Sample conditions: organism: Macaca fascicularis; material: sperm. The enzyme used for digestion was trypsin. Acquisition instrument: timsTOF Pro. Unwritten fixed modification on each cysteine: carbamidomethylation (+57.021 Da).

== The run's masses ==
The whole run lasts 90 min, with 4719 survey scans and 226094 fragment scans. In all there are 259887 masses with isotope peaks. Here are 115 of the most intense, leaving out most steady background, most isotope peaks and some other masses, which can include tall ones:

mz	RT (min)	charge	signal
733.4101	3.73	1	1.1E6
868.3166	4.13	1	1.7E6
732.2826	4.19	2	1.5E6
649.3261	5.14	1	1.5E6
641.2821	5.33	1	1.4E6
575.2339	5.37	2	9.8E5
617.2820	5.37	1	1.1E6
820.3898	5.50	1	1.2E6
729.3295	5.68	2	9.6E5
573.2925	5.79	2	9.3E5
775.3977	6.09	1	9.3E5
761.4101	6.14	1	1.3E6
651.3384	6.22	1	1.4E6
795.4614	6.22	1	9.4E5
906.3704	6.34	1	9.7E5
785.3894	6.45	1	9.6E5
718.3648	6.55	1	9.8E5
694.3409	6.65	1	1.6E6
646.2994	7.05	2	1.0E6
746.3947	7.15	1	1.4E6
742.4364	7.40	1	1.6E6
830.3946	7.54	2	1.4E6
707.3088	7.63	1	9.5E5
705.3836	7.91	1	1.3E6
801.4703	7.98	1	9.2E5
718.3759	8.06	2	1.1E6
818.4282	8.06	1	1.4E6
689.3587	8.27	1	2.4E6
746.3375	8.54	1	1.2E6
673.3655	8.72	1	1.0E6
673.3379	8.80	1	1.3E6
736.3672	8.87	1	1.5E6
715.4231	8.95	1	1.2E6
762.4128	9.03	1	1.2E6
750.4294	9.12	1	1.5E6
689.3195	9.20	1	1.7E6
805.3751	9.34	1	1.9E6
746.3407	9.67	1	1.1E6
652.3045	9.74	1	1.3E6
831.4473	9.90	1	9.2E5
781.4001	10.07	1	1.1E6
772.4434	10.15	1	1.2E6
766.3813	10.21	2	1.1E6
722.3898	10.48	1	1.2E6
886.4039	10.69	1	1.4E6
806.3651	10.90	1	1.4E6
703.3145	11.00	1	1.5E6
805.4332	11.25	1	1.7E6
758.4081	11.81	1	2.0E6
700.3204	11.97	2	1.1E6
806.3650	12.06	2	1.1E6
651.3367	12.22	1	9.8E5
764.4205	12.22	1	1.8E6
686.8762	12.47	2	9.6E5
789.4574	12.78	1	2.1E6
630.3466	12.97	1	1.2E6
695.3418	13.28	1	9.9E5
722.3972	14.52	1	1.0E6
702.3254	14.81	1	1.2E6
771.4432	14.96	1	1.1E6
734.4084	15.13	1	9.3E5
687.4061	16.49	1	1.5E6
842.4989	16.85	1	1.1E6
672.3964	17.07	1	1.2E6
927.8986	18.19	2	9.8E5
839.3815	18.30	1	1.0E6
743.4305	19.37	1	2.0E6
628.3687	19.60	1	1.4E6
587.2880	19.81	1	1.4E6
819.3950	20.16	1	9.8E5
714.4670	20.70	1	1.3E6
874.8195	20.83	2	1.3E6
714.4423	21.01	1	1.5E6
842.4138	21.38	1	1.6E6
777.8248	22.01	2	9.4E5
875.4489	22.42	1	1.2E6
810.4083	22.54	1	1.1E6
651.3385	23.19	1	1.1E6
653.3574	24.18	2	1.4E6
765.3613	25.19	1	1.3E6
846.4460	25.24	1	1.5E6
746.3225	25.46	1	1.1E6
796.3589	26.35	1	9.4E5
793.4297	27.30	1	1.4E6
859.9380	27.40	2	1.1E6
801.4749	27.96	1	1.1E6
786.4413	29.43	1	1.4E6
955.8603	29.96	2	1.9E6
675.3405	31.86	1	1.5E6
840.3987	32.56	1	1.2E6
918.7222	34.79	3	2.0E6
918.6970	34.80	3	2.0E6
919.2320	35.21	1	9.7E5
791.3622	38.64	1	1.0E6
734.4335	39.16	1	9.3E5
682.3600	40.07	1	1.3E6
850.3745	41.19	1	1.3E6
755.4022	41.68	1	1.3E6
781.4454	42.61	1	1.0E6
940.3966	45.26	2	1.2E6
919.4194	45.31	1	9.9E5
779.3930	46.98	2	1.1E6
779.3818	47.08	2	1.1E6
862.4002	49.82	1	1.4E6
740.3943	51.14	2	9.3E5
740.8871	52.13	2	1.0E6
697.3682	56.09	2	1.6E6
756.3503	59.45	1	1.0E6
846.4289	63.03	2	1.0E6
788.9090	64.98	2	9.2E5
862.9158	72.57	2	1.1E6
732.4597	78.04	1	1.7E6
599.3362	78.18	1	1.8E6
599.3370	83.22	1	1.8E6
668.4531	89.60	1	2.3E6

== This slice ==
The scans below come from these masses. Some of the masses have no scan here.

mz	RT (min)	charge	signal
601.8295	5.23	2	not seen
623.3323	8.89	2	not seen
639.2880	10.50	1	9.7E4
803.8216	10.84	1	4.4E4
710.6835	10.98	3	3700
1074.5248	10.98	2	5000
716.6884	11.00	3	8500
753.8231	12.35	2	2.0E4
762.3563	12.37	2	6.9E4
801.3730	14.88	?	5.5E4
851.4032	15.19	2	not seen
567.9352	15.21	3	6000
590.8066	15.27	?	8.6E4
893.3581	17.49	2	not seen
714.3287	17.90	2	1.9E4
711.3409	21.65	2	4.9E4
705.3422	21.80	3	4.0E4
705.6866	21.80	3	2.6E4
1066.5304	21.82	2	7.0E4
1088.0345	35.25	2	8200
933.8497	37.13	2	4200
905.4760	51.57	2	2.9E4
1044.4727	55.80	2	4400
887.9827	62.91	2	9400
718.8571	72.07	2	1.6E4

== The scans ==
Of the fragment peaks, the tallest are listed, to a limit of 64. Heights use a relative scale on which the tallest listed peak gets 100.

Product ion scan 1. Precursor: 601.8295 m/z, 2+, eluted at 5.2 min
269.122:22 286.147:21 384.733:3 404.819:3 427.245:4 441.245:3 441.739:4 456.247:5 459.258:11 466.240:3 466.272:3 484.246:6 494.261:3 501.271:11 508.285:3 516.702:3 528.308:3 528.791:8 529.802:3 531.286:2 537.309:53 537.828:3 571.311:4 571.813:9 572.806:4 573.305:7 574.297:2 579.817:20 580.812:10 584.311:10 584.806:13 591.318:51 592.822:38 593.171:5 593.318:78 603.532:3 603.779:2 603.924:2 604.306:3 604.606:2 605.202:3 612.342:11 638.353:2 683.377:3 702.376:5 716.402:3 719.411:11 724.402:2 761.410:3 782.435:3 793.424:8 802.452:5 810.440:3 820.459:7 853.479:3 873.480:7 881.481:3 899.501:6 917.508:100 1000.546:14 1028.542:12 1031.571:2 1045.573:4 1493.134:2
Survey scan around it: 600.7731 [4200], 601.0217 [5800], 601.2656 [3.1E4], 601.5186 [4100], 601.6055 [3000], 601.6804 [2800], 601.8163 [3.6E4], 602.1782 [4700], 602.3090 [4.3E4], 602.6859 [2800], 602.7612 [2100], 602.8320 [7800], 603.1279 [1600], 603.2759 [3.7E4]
Call: ERPTKPTAFR, 0.99
Fragment ions:
b2-NH3	269.122
b2	286.147
b8 2+	441.245
y8 2+	459.258
b4-H2O	466.240
b4	484.246
y9-H2O 2+	528.308
y9-NH3 2+	528.791
y9 2+	537.309
y5-H2O	573.305
y5-NH3	574.297
y5	591.318
prec-H2O 2+	592.822
prec-NH3 2+	593.318
b5	612.342
y6	719.411
y7-H2O	802.452
b7	810.440
y7	820.459
a8	853.479
b8	881.481
y8-H2O	899.501
y8	917.508
a9	1000.546
b9	1028.542

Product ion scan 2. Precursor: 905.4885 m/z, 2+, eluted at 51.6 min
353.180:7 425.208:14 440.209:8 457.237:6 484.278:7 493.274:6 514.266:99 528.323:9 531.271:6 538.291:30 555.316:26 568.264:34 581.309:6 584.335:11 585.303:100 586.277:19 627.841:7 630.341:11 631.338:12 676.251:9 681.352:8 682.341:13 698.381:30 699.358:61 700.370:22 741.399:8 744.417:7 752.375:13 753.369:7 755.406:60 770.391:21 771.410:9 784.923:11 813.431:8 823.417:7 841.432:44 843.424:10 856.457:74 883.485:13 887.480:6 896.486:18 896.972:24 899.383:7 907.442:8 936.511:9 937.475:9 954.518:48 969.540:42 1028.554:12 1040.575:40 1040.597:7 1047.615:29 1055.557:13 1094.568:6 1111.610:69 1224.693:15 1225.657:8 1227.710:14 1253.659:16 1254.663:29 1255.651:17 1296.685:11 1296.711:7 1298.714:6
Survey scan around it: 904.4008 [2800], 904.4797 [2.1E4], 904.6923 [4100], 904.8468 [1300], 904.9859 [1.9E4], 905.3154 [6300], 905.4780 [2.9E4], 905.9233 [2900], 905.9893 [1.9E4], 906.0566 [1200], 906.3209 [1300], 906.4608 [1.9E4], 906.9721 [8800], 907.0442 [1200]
Call: ELQSQIAAITGIAPGGQR, 0.99
Fragment ions:
b3-H2O	353.180
b4-H2O	440.209
int. LQSQ	457.237
y5	514.266
b5-H2O	568.264
y6	585.303
b5	586.277
b6-H2O	681.352
b6-NH3	682.341
y7	698.381
b6	699.358
b7-H2O	752.375
b7-NH3	753.369
y8	755.406
b7	770.391
b8-H2O	823.417
b8	841.432
y9	856.457
prec-H2O 2+	896.486
prec-NH3 2+	896.972
b9-H2O	936.511
b9-NH3	937.475
b9	954.518
y10	969.540
y11	1040.575
b10	1055.557
b11-H2O	1094.568
y12	1111.610
y13	1224.693
b12	1225.657
b13	1296.711

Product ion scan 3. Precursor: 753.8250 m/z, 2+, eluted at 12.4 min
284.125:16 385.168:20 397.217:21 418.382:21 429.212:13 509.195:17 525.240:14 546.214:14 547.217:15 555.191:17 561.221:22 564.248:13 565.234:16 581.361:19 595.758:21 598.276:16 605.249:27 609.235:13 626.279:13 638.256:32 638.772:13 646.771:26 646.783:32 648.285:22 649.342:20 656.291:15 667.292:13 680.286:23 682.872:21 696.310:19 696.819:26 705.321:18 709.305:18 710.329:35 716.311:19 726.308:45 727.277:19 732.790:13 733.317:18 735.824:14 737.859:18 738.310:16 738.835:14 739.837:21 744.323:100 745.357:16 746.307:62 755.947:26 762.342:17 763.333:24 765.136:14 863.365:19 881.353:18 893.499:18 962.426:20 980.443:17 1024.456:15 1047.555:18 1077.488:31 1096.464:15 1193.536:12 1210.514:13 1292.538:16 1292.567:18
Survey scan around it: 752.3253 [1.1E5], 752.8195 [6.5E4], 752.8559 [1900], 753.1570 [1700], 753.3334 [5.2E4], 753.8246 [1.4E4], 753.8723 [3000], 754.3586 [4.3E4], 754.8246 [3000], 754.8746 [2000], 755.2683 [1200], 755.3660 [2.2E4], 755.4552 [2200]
Call: DVTNN(-nh3)VHYENYR, 0.45; DVTN(-nh3)NVHYENYR, 0.10
Fragment ions (top candidate):
b5-H2O	509.195
y4-NH3	564.248
a6	598.276
b6	626.279
y10 2+	646.783
y11 2+	696.310
y5-H2O	726.308
y5	744.323
b7-NH3	746.307
b7	763.333
y6-H2O	863.365
y7	980.443
y8	1077.488
y10	1292.567

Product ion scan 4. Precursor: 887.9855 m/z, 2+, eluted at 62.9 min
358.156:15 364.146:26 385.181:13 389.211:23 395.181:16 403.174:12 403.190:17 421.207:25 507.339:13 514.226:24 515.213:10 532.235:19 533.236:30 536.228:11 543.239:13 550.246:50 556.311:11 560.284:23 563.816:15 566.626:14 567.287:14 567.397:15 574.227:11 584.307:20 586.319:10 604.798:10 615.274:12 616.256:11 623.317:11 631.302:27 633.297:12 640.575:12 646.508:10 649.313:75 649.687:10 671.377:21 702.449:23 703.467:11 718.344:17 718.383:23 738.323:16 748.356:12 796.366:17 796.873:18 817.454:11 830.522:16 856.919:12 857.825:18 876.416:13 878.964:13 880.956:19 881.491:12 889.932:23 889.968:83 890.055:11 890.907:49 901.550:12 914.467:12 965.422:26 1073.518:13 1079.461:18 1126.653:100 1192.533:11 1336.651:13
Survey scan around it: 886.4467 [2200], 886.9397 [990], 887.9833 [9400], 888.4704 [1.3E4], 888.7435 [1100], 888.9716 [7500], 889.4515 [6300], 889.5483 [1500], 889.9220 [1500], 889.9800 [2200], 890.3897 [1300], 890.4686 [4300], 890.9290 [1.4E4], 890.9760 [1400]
Call: SVFSEVPQAQPVLVFK, 0.90
Fragment ions:
int. FSE	364.146
b4-H2O	403.190
b4	421.207
b5-H2O	532.235
b5	550.246
b6-H2O	631.302
b6	649.313
y6	702.449
y8	901.550
b10	1073.518
y10	1126.653

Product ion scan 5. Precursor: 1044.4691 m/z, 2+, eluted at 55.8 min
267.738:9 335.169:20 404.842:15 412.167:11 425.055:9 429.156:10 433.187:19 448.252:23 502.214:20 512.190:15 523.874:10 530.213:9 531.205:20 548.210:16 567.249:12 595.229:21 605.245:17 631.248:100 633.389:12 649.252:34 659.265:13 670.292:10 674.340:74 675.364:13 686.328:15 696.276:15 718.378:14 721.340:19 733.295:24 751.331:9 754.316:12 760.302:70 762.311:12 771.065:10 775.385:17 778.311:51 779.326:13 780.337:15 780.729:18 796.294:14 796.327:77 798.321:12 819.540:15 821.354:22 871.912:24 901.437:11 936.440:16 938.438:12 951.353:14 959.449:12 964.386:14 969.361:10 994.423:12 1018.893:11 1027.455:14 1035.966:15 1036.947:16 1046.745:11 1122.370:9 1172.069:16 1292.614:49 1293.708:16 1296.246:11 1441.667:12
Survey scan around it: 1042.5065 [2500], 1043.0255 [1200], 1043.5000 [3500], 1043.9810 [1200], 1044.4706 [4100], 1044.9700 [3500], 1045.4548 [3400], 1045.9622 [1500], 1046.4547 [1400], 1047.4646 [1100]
Call: SEETTTFPTGDFTPEIGMK, 0.90
Fragment ions:
y3	335.169
b4-H2O	429.156
int. ETTT	433.187
y4	448.252
b5-H2O	530.213
b5	548.210
b6-H2O	631.248
b6	649.252
y6	674.340
y7	775.385
b7-H2O	778.311
b7	796.327
y16 2+	871.912
y17 2+	936.440
b9	994.423
prec-NH3 2+	1035.966
y12	1292.614

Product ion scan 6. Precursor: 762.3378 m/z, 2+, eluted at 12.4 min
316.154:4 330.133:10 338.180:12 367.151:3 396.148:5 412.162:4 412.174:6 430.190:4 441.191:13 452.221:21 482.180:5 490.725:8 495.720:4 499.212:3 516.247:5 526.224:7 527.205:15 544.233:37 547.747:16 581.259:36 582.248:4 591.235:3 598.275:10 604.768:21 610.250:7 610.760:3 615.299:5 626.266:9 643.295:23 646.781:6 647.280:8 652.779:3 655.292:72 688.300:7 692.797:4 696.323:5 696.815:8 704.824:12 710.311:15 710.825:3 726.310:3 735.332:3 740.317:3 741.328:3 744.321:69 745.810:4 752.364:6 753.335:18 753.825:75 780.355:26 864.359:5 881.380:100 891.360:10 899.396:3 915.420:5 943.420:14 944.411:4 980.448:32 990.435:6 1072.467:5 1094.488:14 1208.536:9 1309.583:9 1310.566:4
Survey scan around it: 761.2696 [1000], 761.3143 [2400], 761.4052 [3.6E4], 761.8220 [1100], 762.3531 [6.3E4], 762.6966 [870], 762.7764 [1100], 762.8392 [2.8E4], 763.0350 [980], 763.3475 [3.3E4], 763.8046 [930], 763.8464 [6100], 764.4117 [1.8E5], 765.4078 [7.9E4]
Call: DVTNNVHYENYR, 0.99
Fragment ions:
b3	316.154
y2	338.180
b4-H2O	412.174
b4	430.190
y6 2+	441.191
y3	452.221
y7 2+	490.725
b5-H2O	526.224
b5-NH3	527.205
b5	544.233
y8 2+	547.747
y4	581.259
y9 2+	604.768
a6	615.299
b6-NH3	626.266
b6	643.295
y10-NH3 2+	646.781
y10-NH3 2+ isotope	647.280
y10 2+	655.292
y11-NH3 2+	696.323
y11 2+	704.824
y5-H2O	726.310
y5	744.321
a7	752.364
prec-H2O 2+	753.335
prec-NH3 2+	753.825
b7	780.355
y6-NH3	864.359
y6	881.380
a8	915.420
b8	943.420
y7	980.448
b9	1072.467
y8	1094.488
y9	1208.536
y10	1309.583

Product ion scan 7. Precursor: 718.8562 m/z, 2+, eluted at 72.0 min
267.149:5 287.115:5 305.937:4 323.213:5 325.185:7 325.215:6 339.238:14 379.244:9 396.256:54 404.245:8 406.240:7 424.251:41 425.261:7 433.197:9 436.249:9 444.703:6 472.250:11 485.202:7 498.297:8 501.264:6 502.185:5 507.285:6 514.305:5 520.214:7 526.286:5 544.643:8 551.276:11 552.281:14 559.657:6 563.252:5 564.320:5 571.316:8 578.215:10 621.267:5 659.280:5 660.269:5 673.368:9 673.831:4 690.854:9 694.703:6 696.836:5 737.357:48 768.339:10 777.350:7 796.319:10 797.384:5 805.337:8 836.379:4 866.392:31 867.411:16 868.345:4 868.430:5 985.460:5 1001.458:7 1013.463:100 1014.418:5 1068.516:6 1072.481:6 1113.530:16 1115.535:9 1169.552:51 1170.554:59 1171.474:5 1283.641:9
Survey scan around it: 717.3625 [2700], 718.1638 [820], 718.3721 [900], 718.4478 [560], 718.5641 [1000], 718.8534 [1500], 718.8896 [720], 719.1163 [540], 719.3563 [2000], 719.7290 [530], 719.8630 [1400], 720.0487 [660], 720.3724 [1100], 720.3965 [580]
Call: GPLGVFEWDAFAK, 0.99
Fragment ions:
b4	325.185
a5	396.256
b5-H2O	406.240
b5	424.251
y4	436.249
int. EWDA	502.185
int. WDAF	520.214
y5	551.276
b6	571.316
int. FEWD	578.215
y6	737.357
y7	866.392
b8-H2O	868.430
b9	1001.458
y8	1013.463
b10	1072.481
y10	1169.552
y10 isotope	1170.554

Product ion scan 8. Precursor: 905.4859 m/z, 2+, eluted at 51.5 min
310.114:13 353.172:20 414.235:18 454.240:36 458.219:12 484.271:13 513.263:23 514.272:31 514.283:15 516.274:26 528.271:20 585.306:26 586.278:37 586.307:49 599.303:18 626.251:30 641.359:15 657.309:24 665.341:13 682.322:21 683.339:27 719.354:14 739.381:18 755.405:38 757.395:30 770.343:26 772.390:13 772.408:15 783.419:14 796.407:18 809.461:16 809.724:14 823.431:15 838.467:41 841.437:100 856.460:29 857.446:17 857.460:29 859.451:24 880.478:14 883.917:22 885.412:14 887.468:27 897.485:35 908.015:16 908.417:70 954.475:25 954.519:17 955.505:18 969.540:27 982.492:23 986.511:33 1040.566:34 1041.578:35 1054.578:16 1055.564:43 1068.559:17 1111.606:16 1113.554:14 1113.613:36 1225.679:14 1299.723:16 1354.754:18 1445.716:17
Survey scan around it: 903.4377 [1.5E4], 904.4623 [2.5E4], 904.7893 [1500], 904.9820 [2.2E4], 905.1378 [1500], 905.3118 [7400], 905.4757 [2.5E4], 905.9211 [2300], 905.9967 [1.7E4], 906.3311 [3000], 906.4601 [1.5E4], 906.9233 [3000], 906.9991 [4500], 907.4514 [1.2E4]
The same precursor as scan 2 and at about the same time. The peaks in common include scan 2's b12, y5, y6, y8, y9, y10, y11 and y12.
Call: ELQSQIAAITGIAPGGQR, 0.99
Fragment ions:
b4	458.219
y5	514.272
y6	585.306
b5	586.278
y8	755.405
b8-H2O	823.431
b8	841.437
y9	856.460
y9 isotope	857.460
b9	954.519
y10	969.540
y11	1040.566
y11 isotope	1041.578
b10	1055.564
y12	1111.606
b12	1225.679

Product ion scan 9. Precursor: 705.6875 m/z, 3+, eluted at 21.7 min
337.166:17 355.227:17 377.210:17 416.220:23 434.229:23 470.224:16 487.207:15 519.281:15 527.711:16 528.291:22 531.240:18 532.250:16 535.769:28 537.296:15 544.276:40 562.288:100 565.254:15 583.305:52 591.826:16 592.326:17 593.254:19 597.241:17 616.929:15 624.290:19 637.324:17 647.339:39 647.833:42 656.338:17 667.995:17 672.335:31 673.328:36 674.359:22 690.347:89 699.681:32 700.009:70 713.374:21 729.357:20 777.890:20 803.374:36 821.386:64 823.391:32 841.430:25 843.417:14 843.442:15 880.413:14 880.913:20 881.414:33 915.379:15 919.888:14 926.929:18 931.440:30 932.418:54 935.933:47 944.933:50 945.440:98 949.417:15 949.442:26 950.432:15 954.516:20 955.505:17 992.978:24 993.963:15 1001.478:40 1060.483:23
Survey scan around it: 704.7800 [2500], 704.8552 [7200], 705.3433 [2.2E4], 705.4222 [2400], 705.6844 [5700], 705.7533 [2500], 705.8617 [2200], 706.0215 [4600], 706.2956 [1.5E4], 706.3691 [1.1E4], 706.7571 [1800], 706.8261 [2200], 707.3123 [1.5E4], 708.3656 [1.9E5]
Call: LLQDKDQLTQ(-nh3)QMQQGTTR, 0.30; LLQDKDQLTQQ(-nh3)MQQGTTR, 0.10
Fragment ions (top candidate):
y6-NH3 2+	337.166
b3	355.227
y3	377.210
y4-H2O	416.220
y4	434.229
int. QDKD	487.207
b9-H2O 2+	519.281
b9 2+	528.291
y5-H2O	544.276
y5	562.288
b11 2+	647.833
y6-H2O	672.335
y6-NH3	673.328
y6	690.347
prec-H2O 3+	699.681
prec-NH3 3+	700.009
b6	713.374
y7-H2O	803.374
y7	821.386
y14 2+	823.391
b7	841.430
y15 2+	880.913
y15 2+ isotope	881.414
y8-H2O	931.440
y8-NH3	932.418
y16-H2O 2+	935.933
y16 2+	944.933
y16 2+ isotope	945.440
y8	949.442
b8	954.516
y17 2+	1001.478
y9	1060.483

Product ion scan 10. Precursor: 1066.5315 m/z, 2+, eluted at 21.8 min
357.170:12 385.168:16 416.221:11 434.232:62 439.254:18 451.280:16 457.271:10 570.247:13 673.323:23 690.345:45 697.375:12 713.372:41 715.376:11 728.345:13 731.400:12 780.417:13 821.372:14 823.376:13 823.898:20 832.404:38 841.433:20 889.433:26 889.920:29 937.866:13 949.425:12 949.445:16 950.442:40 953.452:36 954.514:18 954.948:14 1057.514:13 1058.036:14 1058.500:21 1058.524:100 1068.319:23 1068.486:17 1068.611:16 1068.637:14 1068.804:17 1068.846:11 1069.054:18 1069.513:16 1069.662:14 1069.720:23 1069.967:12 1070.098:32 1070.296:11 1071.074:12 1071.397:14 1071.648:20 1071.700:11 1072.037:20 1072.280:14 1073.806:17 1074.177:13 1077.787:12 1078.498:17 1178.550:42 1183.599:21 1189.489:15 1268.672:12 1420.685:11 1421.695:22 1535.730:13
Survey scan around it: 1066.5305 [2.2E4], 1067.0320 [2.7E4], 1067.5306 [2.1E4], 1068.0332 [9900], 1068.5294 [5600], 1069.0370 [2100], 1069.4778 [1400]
Call: LLQDKDQLTQQMQQGTTR, 0.90
Fragment ions:
y4-H2O	416.221
y4	434.232
y6-NH3	673.323
y6	690.345
b6	713.372
b7	841.433
y15 2+	889.433
y8	949.445
y16 2+	953.452
b8	954.514
prec-H2O 2+	1057.514
y10	1178.550

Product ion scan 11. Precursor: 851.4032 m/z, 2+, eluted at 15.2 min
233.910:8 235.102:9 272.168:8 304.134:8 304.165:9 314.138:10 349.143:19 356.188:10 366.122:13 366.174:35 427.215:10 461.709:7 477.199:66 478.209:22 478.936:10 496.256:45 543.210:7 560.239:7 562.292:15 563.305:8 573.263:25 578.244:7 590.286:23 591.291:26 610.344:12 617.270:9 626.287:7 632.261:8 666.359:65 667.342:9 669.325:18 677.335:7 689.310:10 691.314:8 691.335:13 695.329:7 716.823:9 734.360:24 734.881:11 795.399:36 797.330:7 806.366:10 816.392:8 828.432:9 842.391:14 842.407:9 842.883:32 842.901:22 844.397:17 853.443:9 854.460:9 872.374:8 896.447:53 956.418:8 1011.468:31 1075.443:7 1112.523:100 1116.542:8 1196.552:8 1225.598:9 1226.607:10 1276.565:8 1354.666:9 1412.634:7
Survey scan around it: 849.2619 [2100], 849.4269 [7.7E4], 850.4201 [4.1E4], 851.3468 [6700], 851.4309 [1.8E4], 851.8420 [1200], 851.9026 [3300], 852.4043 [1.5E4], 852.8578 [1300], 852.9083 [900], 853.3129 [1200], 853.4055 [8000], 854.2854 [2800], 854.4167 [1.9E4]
Call: AYNQITDTEGISHPR, 0.99
Fragment ions:
b2	235.102
y2	272.168
b3	349.143
int. NQI	356.188
b4	477.199
y4	496.256
a5	562.292
b5-NH3	573.263
b5	590.286
y6	666.359
y12 2+	677.335
b6	691.335
y13 2+	734.360
y7	795.399
b7	806.366
prec-H2O 2+	842.407
prec-NH3 2+	842.901
y8	896.447
y9	1011.468
b10-H2O	1075.443
y10	1112.523
y11	1225.598
y11 isotope	1226.607
b12-NH3	1276.565
b13-H2O	1412.634

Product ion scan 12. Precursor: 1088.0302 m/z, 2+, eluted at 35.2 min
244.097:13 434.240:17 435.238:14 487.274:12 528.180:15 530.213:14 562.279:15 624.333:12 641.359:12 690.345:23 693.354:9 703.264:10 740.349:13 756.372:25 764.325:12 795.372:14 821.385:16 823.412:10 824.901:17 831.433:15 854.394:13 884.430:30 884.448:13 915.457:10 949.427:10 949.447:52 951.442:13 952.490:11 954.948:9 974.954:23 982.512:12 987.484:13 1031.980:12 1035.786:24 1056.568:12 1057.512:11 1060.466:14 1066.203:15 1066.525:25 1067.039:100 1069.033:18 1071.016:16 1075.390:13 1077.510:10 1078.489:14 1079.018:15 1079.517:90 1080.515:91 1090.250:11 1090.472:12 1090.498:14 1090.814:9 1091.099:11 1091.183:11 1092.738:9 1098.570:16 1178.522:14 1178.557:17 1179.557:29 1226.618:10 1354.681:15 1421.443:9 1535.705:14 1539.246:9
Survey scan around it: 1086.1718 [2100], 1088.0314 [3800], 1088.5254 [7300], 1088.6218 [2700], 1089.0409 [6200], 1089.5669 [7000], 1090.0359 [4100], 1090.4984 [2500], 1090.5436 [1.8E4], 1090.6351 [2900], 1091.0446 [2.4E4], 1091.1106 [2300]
Call: none found

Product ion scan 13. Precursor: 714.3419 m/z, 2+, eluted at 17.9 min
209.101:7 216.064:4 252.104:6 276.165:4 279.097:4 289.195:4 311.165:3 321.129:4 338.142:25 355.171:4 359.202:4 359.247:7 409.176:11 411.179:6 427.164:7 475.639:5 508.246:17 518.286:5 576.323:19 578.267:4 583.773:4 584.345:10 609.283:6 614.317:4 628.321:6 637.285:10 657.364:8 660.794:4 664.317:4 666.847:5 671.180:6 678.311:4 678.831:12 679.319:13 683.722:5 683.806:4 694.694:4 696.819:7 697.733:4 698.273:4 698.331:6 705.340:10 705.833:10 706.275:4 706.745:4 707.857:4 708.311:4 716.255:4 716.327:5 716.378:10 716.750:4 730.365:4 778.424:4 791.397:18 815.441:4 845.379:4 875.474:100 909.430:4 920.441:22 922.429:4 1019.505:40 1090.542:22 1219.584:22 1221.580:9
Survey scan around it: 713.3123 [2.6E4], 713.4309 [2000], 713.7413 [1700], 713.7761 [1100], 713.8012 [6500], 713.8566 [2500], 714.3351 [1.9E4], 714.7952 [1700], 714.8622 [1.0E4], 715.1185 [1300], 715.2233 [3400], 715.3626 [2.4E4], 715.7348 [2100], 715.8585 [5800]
Call: AHEAVELTAAEMR, 0.99
Fragment ions:
b2	209.101
b3	338.142
b4	409.176
b5	508.246
b6	637.285
y6	678.311
prec-H2O 2+	705.340
prec-NH3 2+	705.833
y7	791.397
y8	920.441
y9	1019.505
y10	1090.542
y11	1219.584

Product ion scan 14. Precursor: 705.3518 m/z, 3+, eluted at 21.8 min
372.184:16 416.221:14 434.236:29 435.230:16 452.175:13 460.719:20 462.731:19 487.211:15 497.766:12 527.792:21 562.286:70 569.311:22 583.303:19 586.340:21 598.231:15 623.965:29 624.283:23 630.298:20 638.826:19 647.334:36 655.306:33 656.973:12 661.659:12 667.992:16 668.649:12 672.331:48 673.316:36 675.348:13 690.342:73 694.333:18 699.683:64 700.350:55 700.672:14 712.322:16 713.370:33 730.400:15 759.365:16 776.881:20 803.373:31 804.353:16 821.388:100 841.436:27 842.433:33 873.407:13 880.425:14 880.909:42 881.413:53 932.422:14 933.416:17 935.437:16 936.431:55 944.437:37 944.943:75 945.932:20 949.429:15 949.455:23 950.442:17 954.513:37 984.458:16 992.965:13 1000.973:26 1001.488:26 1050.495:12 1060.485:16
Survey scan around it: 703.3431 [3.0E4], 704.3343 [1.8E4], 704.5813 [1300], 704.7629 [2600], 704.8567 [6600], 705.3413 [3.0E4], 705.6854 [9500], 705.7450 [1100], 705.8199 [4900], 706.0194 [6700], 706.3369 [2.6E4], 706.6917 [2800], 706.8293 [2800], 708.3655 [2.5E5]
Relative to scan 10, this peptide measures about 18.01 Da lighter. Recurring here: that scan's b6, b7, b8, y4, y6 and y8. Shifted by that mass, divided by the ion's charge: that scan's y15 2+ to 880.425, y16 2+ to 944.437.
Call: LLQDKDQLT(-h2o)QQMQQGTTR, 0.90
Fragment ions:
int. QDK	372.184
y4-H2O	416.221
y4	434.236
int. QDKD	487.211
y5	562.286
b10 2+	583.303
b11-NH3 2+	638.826
b11 2+	647.334
y6-H2O	672.331
y6-NH3	673.316
y6	690.342
prec-NH3 3+	699.683
b6	713.370
b13 2+	776.881
y7-H2O	803.373
y7-NH3	804.353
y7	821.388
b7	841.436
y15 2+	880.425
y8-NH3	932.422
y16-H2O 2+	935.437
y16 2+	944.437
y16 2+ isotope	944.943
y8	949.455
b8	954.513
y17 2+	1000.973
y9-NH3	1060.485

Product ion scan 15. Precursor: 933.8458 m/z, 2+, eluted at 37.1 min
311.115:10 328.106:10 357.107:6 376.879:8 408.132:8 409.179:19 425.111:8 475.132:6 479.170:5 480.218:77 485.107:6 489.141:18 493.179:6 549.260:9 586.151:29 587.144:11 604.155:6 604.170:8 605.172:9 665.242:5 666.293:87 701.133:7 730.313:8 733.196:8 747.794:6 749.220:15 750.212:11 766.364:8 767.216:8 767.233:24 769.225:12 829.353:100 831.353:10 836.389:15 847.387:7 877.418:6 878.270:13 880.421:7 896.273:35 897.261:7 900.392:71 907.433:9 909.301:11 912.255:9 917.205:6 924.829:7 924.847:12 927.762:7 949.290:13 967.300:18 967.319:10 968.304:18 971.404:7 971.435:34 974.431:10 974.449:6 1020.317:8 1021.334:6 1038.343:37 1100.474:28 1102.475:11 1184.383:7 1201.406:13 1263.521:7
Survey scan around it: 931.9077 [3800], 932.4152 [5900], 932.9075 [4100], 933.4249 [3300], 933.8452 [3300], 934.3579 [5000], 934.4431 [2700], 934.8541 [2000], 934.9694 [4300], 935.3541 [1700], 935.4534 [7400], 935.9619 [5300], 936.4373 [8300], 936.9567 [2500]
Call: EDEDDYEAAYWASM(ox)R, 0.99
Fragment ions:
y3	409.179
int. DYEA	479.170
y4	480.218
b4	489.141
b5-H2O	586.151
b5	604.170
y5	666.293
b6-H2O	749.220
b6	767.233
y6	829.353
b7-H2O	878.270
b7	896.273
y7	900.392
y8-CH4SO	907.433
prec-H2O 2+	924.847
b8-H2O	949.290
b8	967.319
y8	971.435
b9-H2O	1020.317
b9	1038.343
y9	1100.474
b10	1201.406
y10	1263.521

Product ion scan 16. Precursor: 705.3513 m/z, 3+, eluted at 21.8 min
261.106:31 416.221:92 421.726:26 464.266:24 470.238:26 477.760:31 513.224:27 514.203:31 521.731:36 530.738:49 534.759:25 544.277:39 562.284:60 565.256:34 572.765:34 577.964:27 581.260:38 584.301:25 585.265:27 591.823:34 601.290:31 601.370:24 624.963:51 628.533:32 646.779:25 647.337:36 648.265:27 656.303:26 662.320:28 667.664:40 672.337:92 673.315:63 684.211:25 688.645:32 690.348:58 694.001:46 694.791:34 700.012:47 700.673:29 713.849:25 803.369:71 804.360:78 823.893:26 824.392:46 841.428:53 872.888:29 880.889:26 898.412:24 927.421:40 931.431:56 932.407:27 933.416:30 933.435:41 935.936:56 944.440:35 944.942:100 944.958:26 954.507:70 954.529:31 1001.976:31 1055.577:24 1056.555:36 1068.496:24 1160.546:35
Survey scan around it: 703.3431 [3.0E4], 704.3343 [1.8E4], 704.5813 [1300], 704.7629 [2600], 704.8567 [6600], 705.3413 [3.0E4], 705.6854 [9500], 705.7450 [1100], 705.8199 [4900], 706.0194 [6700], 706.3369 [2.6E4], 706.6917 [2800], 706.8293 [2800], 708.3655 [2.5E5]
Call: not identified

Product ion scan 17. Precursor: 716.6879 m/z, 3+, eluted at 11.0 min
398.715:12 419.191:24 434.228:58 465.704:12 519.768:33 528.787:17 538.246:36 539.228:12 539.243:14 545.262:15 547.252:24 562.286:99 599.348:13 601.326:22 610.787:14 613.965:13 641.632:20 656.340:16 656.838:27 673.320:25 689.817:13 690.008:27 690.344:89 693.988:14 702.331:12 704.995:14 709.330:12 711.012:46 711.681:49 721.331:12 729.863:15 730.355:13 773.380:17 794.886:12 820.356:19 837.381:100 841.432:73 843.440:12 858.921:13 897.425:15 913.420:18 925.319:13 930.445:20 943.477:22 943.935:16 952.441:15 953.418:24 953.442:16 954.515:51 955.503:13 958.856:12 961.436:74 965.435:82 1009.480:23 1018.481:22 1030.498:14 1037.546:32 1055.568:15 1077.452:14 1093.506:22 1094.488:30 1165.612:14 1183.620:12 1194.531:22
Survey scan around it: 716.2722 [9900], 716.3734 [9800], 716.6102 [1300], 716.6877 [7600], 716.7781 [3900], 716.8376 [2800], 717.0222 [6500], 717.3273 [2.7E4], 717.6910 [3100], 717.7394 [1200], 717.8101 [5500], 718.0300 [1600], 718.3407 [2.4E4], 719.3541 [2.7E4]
Compared with scan 10, this peptide measures about 15.99 Da heavier. Recurring here: scan 10's b7, b8, y4 and y6. Moved by the same mass, divided by the ion's charge: scan 10's y8 to 965.435, y10 to 1194.531, y15 2+ to 897.425, y16 2+ to 961.436.
Call: LLQDKDQLTQQM(ox)QQGTTR, 0.99
Fragment ions:
y7 2+	419.191
y4	434.228
b9-NH3 2+	519.768
y9-H2O 2+	538.246
y5-NH3	545.262
y9 2+	547.252
y5	562.286
b11 2+	656.340
y6-NH3	673.320
y6	690.344
y12-H2O 2+	709.330
prec-NH3 3+	711.012
b12-NH3 2+	721.331
b12 2+	729.863
y7-CH4SO	773.380
y7-NH3	820.356
y7	837.381
b7	841.432
y15 2+	897.425
y16-H2O 2+	952.441
b8	954.515
y16 2+	961.436
y8	965.435
y17-NH3 2+	1009.480
b9-H2O	1037.546
b9	1055.568
y9	1093.506
b10-H2O	1165.612
b10	1183.620
y10	1194.531

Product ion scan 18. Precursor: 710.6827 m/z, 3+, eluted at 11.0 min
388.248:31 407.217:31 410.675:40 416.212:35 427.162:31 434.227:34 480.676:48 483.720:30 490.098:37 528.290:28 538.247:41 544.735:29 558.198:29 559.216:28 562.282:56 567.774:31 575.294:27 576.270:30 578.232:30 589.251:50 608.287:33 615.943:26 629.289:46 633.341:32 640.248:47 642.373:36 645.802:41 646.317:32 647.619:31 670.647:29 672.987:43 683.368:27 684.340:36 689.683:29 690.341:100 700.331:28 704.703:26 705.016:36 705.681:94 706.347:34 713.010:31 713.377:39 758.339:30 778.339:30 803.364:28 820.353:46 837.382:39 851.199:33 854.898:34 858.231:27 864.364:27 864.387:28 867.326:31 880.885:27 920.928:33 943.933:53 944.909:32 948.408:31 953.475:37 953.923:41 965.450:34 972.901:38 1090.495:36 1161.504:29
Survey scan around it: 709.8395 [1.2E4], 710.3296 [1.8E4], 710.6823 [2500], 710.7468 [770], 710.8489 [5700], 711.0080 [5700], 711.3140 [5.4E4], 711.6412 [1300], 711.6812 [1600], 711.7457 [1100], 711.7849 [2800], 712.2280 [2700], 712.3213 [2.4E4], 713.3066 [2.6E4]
Call: LLQDKDQLT(-h2o)QQM(ox)QQGTTR, 0.25
Fragment ions:
y9-H2O 2+	538.247
y6	690.341
y12-H2O 2+	700.331
prec-NH3 3+	705.016
b6	713.377
y13-NH3 2+	758.339
y7-NH3	820.353
y7	837.382
y16-NH3 2+	943.933
y8-NH3	948.408
y8	965.450

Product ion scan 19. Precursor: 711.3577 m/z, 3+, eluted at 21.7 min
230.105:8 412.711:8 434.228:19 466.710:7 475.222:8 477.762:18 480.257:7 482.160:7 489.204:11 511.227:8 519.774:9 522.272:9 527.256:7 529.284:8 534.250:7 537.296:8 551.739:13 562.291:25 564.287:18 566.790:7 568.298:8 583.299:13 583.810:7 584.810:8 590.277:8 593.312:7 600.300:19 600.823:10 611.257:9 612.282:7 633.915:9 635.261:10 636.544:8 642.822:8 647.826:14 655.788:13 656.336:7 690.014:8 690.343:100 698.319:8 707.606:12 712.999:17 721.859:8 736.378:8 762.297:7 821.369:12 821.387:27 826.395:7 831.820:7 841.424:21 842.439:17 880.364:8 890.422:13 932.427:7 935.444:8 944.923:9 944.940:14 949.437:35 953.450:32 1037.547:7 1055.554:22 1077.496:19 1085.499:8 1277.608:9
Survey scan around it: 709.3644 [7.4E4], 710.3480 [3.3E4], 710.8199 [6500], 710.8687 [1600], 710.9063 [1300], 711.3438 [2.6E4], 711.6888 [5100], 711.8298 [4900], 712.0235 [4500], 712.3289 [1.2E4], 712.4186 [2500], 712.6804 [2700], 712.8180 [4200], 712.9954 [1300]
The same neutral mass as scan 10, at another charge and at about the same time. Recurring here: scan 10's b7, y4, y6, y8 and y16 2+.
Call: LLQDKDQLTQQMQQGTTR, 0.90
Fragment ions:
b7-NH3 2+	412.711
y4	434.228
y8-NH3 2+	466.710
y8 2+	475.222
b8 2+	477.762
int. TQQM	489.204
b9-NH3 2+	519.774
y5	562.291
b10-H2O 2+	583.299
b10-NH3 2+	583.810
b11-NH3 2+	647.826
b11 2+	656.336
y6	690.343
b12 2+	721.859
y7	821.387
b7	841.424
y8-NH3	932.427
y16-NH3 2+	944.940
y8	949.437
y16 2+	953.450
b9-H2O	1037.547
b9	1055.554
y9	1077.496

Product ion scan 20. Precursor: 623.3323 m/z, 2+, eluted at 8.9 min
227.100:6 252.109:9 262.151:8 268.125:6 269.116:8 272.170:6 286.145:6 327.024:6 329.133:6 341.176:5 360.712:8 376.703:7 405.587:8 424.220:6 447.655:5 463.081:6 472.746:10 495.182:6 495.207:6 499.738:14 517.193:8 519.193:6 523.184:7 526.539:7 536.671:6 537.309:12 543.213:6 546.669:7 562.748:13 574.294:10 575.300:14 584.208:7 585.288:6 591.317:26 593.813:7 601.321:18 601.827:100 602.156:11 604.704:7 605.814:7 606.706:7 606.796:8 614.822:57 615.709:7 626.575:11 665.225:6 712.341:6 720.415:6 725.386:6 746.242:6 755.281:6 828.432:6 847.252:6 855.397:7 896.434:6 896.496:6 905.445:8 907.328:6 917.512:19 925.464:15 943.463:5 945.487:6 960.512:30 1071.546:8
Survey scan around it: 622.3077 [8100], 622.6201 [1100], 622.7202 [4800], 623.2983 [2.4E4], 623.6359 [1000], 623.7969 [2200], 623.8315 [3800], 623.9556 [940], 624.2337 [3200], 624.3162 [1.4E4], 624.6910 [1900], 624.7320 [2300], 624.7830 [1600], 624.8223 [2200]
Call: ERPTK(carb)PTAFR, 0.35
Fragment ions:
b2	286.145
b6 2+	376.703
y5-NH3	574.294
y5	591.317
prec-NH3 2+	614.822
y8	960.512
b9	1071.546

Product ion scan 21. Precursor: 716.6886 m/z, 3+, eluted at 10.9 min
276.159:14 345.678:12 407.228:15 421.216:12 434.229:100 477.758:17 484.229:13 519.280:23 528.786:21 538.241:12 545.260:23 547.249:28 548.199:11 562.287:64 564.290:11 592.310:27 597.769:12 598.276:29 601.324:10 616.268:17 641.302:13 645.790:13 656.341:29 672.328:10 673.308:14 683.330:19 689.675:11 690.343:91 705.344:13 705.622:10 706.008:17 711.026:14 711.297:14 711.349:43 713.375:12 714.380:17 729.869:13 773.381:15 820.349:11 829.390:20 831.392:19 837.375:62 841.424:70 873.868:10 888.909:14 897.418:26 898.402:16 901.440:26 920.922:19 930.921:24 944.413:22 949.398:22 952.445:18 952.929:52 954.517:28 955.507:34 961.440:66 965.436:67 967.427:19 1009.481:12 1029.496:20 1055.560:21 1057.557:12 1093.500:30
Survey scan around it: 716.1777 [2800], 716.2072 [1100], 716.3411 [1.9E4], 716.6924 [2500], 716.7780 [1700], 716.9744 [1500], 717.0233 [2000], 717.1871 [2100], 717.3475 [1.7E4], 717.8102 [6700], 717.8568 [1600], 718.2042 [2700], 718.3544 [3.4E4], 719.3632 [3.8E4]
The same precursor as scan 17 and at about the same time. Recurring here: scan 17's y5, y6, y7, y8, y9, y9 2+, y15 2+ and y16 2+.
Call: LLQDKDQLTQQM(ox)QQGTTR, 0.99
Fragment ions:
y2	276.159
y6 2+	345.678
b7 2+	421.216
y4	434.229
b8 2+	477.758
b9-H2O 2+	519.280
y9-H2O 2+	538.241
y5-NH3	545.260
y9 2+	547.249
y5	562.287
b10 2+	592.310
y10 2+	597.769
y16 3+	641.302
y11-NH3 2+	645.790
b11 2+	656.341
y6-H2O	672.328
y6-NH3	673.308
y6	690.343
prec-NH3 3+	711.026
b6	713.375
b12 2+	729.869
y7-CH4SO	773.381
y7-NH3	820.349
y14-NH3 2+	831.392
y7	837.375
b7	841.424
y15-NH3 2+	888.909
y15 2+	897.418
y8-CH4SO	901.440
y16-H2O 2+	952.445
y16-NH3 2+	952.929
b8	954.517
y16 2+	961.440
y8	965.436
y17-NH3 2+	1009.481
y9-CH4SO	1029.496
b9	1055.560
y9	1093.500

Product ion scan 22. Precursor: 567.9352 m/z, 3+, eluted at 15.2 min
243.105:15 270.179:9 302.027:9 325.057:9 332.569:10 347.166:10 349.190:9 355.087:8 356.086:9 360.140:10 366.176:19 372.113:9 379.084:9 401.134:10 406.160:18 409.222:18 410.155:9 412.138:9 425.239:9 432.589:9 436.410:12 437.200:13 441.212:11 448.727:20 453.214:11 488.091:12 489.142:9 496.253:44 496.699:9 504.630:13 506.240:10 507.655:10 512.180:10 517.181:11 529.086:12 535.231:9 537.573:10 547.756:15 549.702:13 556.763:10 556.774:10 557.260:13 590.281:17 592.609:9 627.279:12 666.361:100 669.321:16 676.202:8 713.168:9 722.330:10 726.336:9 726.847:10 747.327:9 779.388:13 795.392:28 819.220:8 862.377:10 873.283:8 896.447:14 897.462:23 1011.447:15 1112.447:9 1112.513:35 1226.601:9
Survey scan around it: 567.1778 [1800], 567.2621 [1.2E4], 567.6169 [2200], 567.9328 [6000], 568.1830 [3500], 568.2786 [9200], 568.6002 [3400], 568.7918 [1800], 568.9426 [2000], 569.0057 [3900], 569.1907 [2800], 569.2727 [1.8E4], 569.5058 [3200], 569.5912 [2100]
The same neutral mass as scan 11, in a different charge state and at about the same time. Shared peaks include scan 11's b5, y4, y6, y8 and y10.
Call: AYNQITDTEGISHPR, 0.90
Fragment ions:
y3	409.222
y8 2+	448.727
y4	496.253
y9 2+	506.240
y10-H2O 2+	547.756
y10 2+	556.763
y10 2+ isotope	557.260
b5	590.281
y6	666.361
y8	896.447
y10	1112.513

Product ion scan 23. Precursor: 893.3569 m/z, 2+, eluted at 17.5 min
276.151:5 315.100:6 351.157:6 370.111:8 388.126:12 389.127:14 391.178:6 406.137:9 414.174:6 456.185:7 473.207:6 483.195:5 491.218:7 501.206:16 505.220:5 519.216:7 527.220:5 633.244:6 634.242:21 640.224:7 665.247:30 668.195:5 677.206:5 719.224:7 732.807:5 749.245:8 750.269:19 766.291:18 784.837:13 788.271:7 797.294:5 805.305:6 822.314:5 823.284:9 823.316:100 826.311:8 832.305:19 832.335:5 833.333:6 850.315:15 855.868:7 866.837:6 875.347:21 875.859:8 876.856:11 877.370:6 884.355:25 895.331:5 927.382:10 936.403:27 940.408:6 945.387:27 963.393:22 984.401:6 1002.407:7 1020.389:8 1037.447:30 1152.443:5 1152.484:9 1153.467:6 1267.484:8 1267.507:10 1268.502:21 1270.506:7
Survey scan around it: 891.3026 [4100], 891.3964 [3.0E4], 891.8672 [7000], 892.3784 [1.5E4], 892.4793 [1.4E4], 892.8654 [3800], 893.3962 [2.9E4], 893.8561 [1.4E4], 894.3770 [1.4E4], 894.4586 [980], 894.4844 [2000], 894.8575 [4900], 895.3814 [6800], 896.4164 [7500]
Call: GCSTLDDTIGTCNDEK, 0.99
Fragment ions:
y2	276.151
b4-H2O	388.126
y3	391.178
b4	406.137
b5-H2O	501.206
y4	505.220
b5	519.216
b6	634.242
y5	665.247
y13-NH3 2+	732.807
y6	766.291
y14 2+	784.837
y7-H2O	805.305
y7	823.316
b8-H2O	832.305
b8	850.315
prec-H2O 2+	884.355
y8	936.403
b9-H2O	945.387
b9	963.393
b10-H2O	1002.407
y9	1037.447
y10	1152.484
y11	1267.507

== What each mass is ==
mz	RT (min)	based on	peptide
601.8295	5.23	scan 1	ERPTKPTAFR
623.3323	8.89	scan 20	ERPTK(carb)PTAFR (only a guess)
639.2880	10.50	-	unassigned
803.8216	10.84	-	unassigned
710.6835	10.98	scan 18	LLQDKDQLT(-h2o)QQM(ox)QQGTTR (only a guess)
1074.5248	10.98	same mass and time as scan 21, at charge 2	LLQDKDQLTQQM(ox)QQGTTR
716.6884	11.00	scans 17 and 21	LLQDKDQLTQQM(ox)QQGTTR
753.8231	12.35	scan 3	DVTNN(-nh3)VHYENYR (only a guess)
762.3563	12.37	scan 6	DVTNNVHYENYR
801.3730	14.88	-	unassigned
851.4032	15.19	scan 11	AYNQITDTEGISHPR
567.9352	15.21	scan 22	AYNQITDTEGISHPR
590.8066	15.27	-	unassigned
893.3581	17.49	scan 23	GCSTLDDTIGTCNDEK
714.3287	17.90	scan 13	AHEAVELTAAEMR
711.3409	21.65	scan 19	LLQDKDQLTQQMQQGTTR
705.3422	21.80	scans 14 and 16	LLQDKDQLT(-h2o)QQMQQGTTR
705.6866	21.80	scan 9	LLQDKDQLTQ(-nh3)QMQQGTTR (only a guess)
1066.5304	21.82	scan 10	LLQDKDQLTQQMQQGTTR
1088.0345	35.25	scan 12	unassigned
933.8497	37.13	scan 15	EDEDDYEAAYWASM(ox)R
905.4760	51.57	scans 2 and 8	ELQSQIAAITGIAPGGQR
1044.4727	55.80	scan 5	SEETTTFPTGDFTPEIGMK
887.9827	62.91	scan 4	SVFSEVPQAQPVLVFK
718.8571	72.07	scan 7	GPLGVFEWDAFAK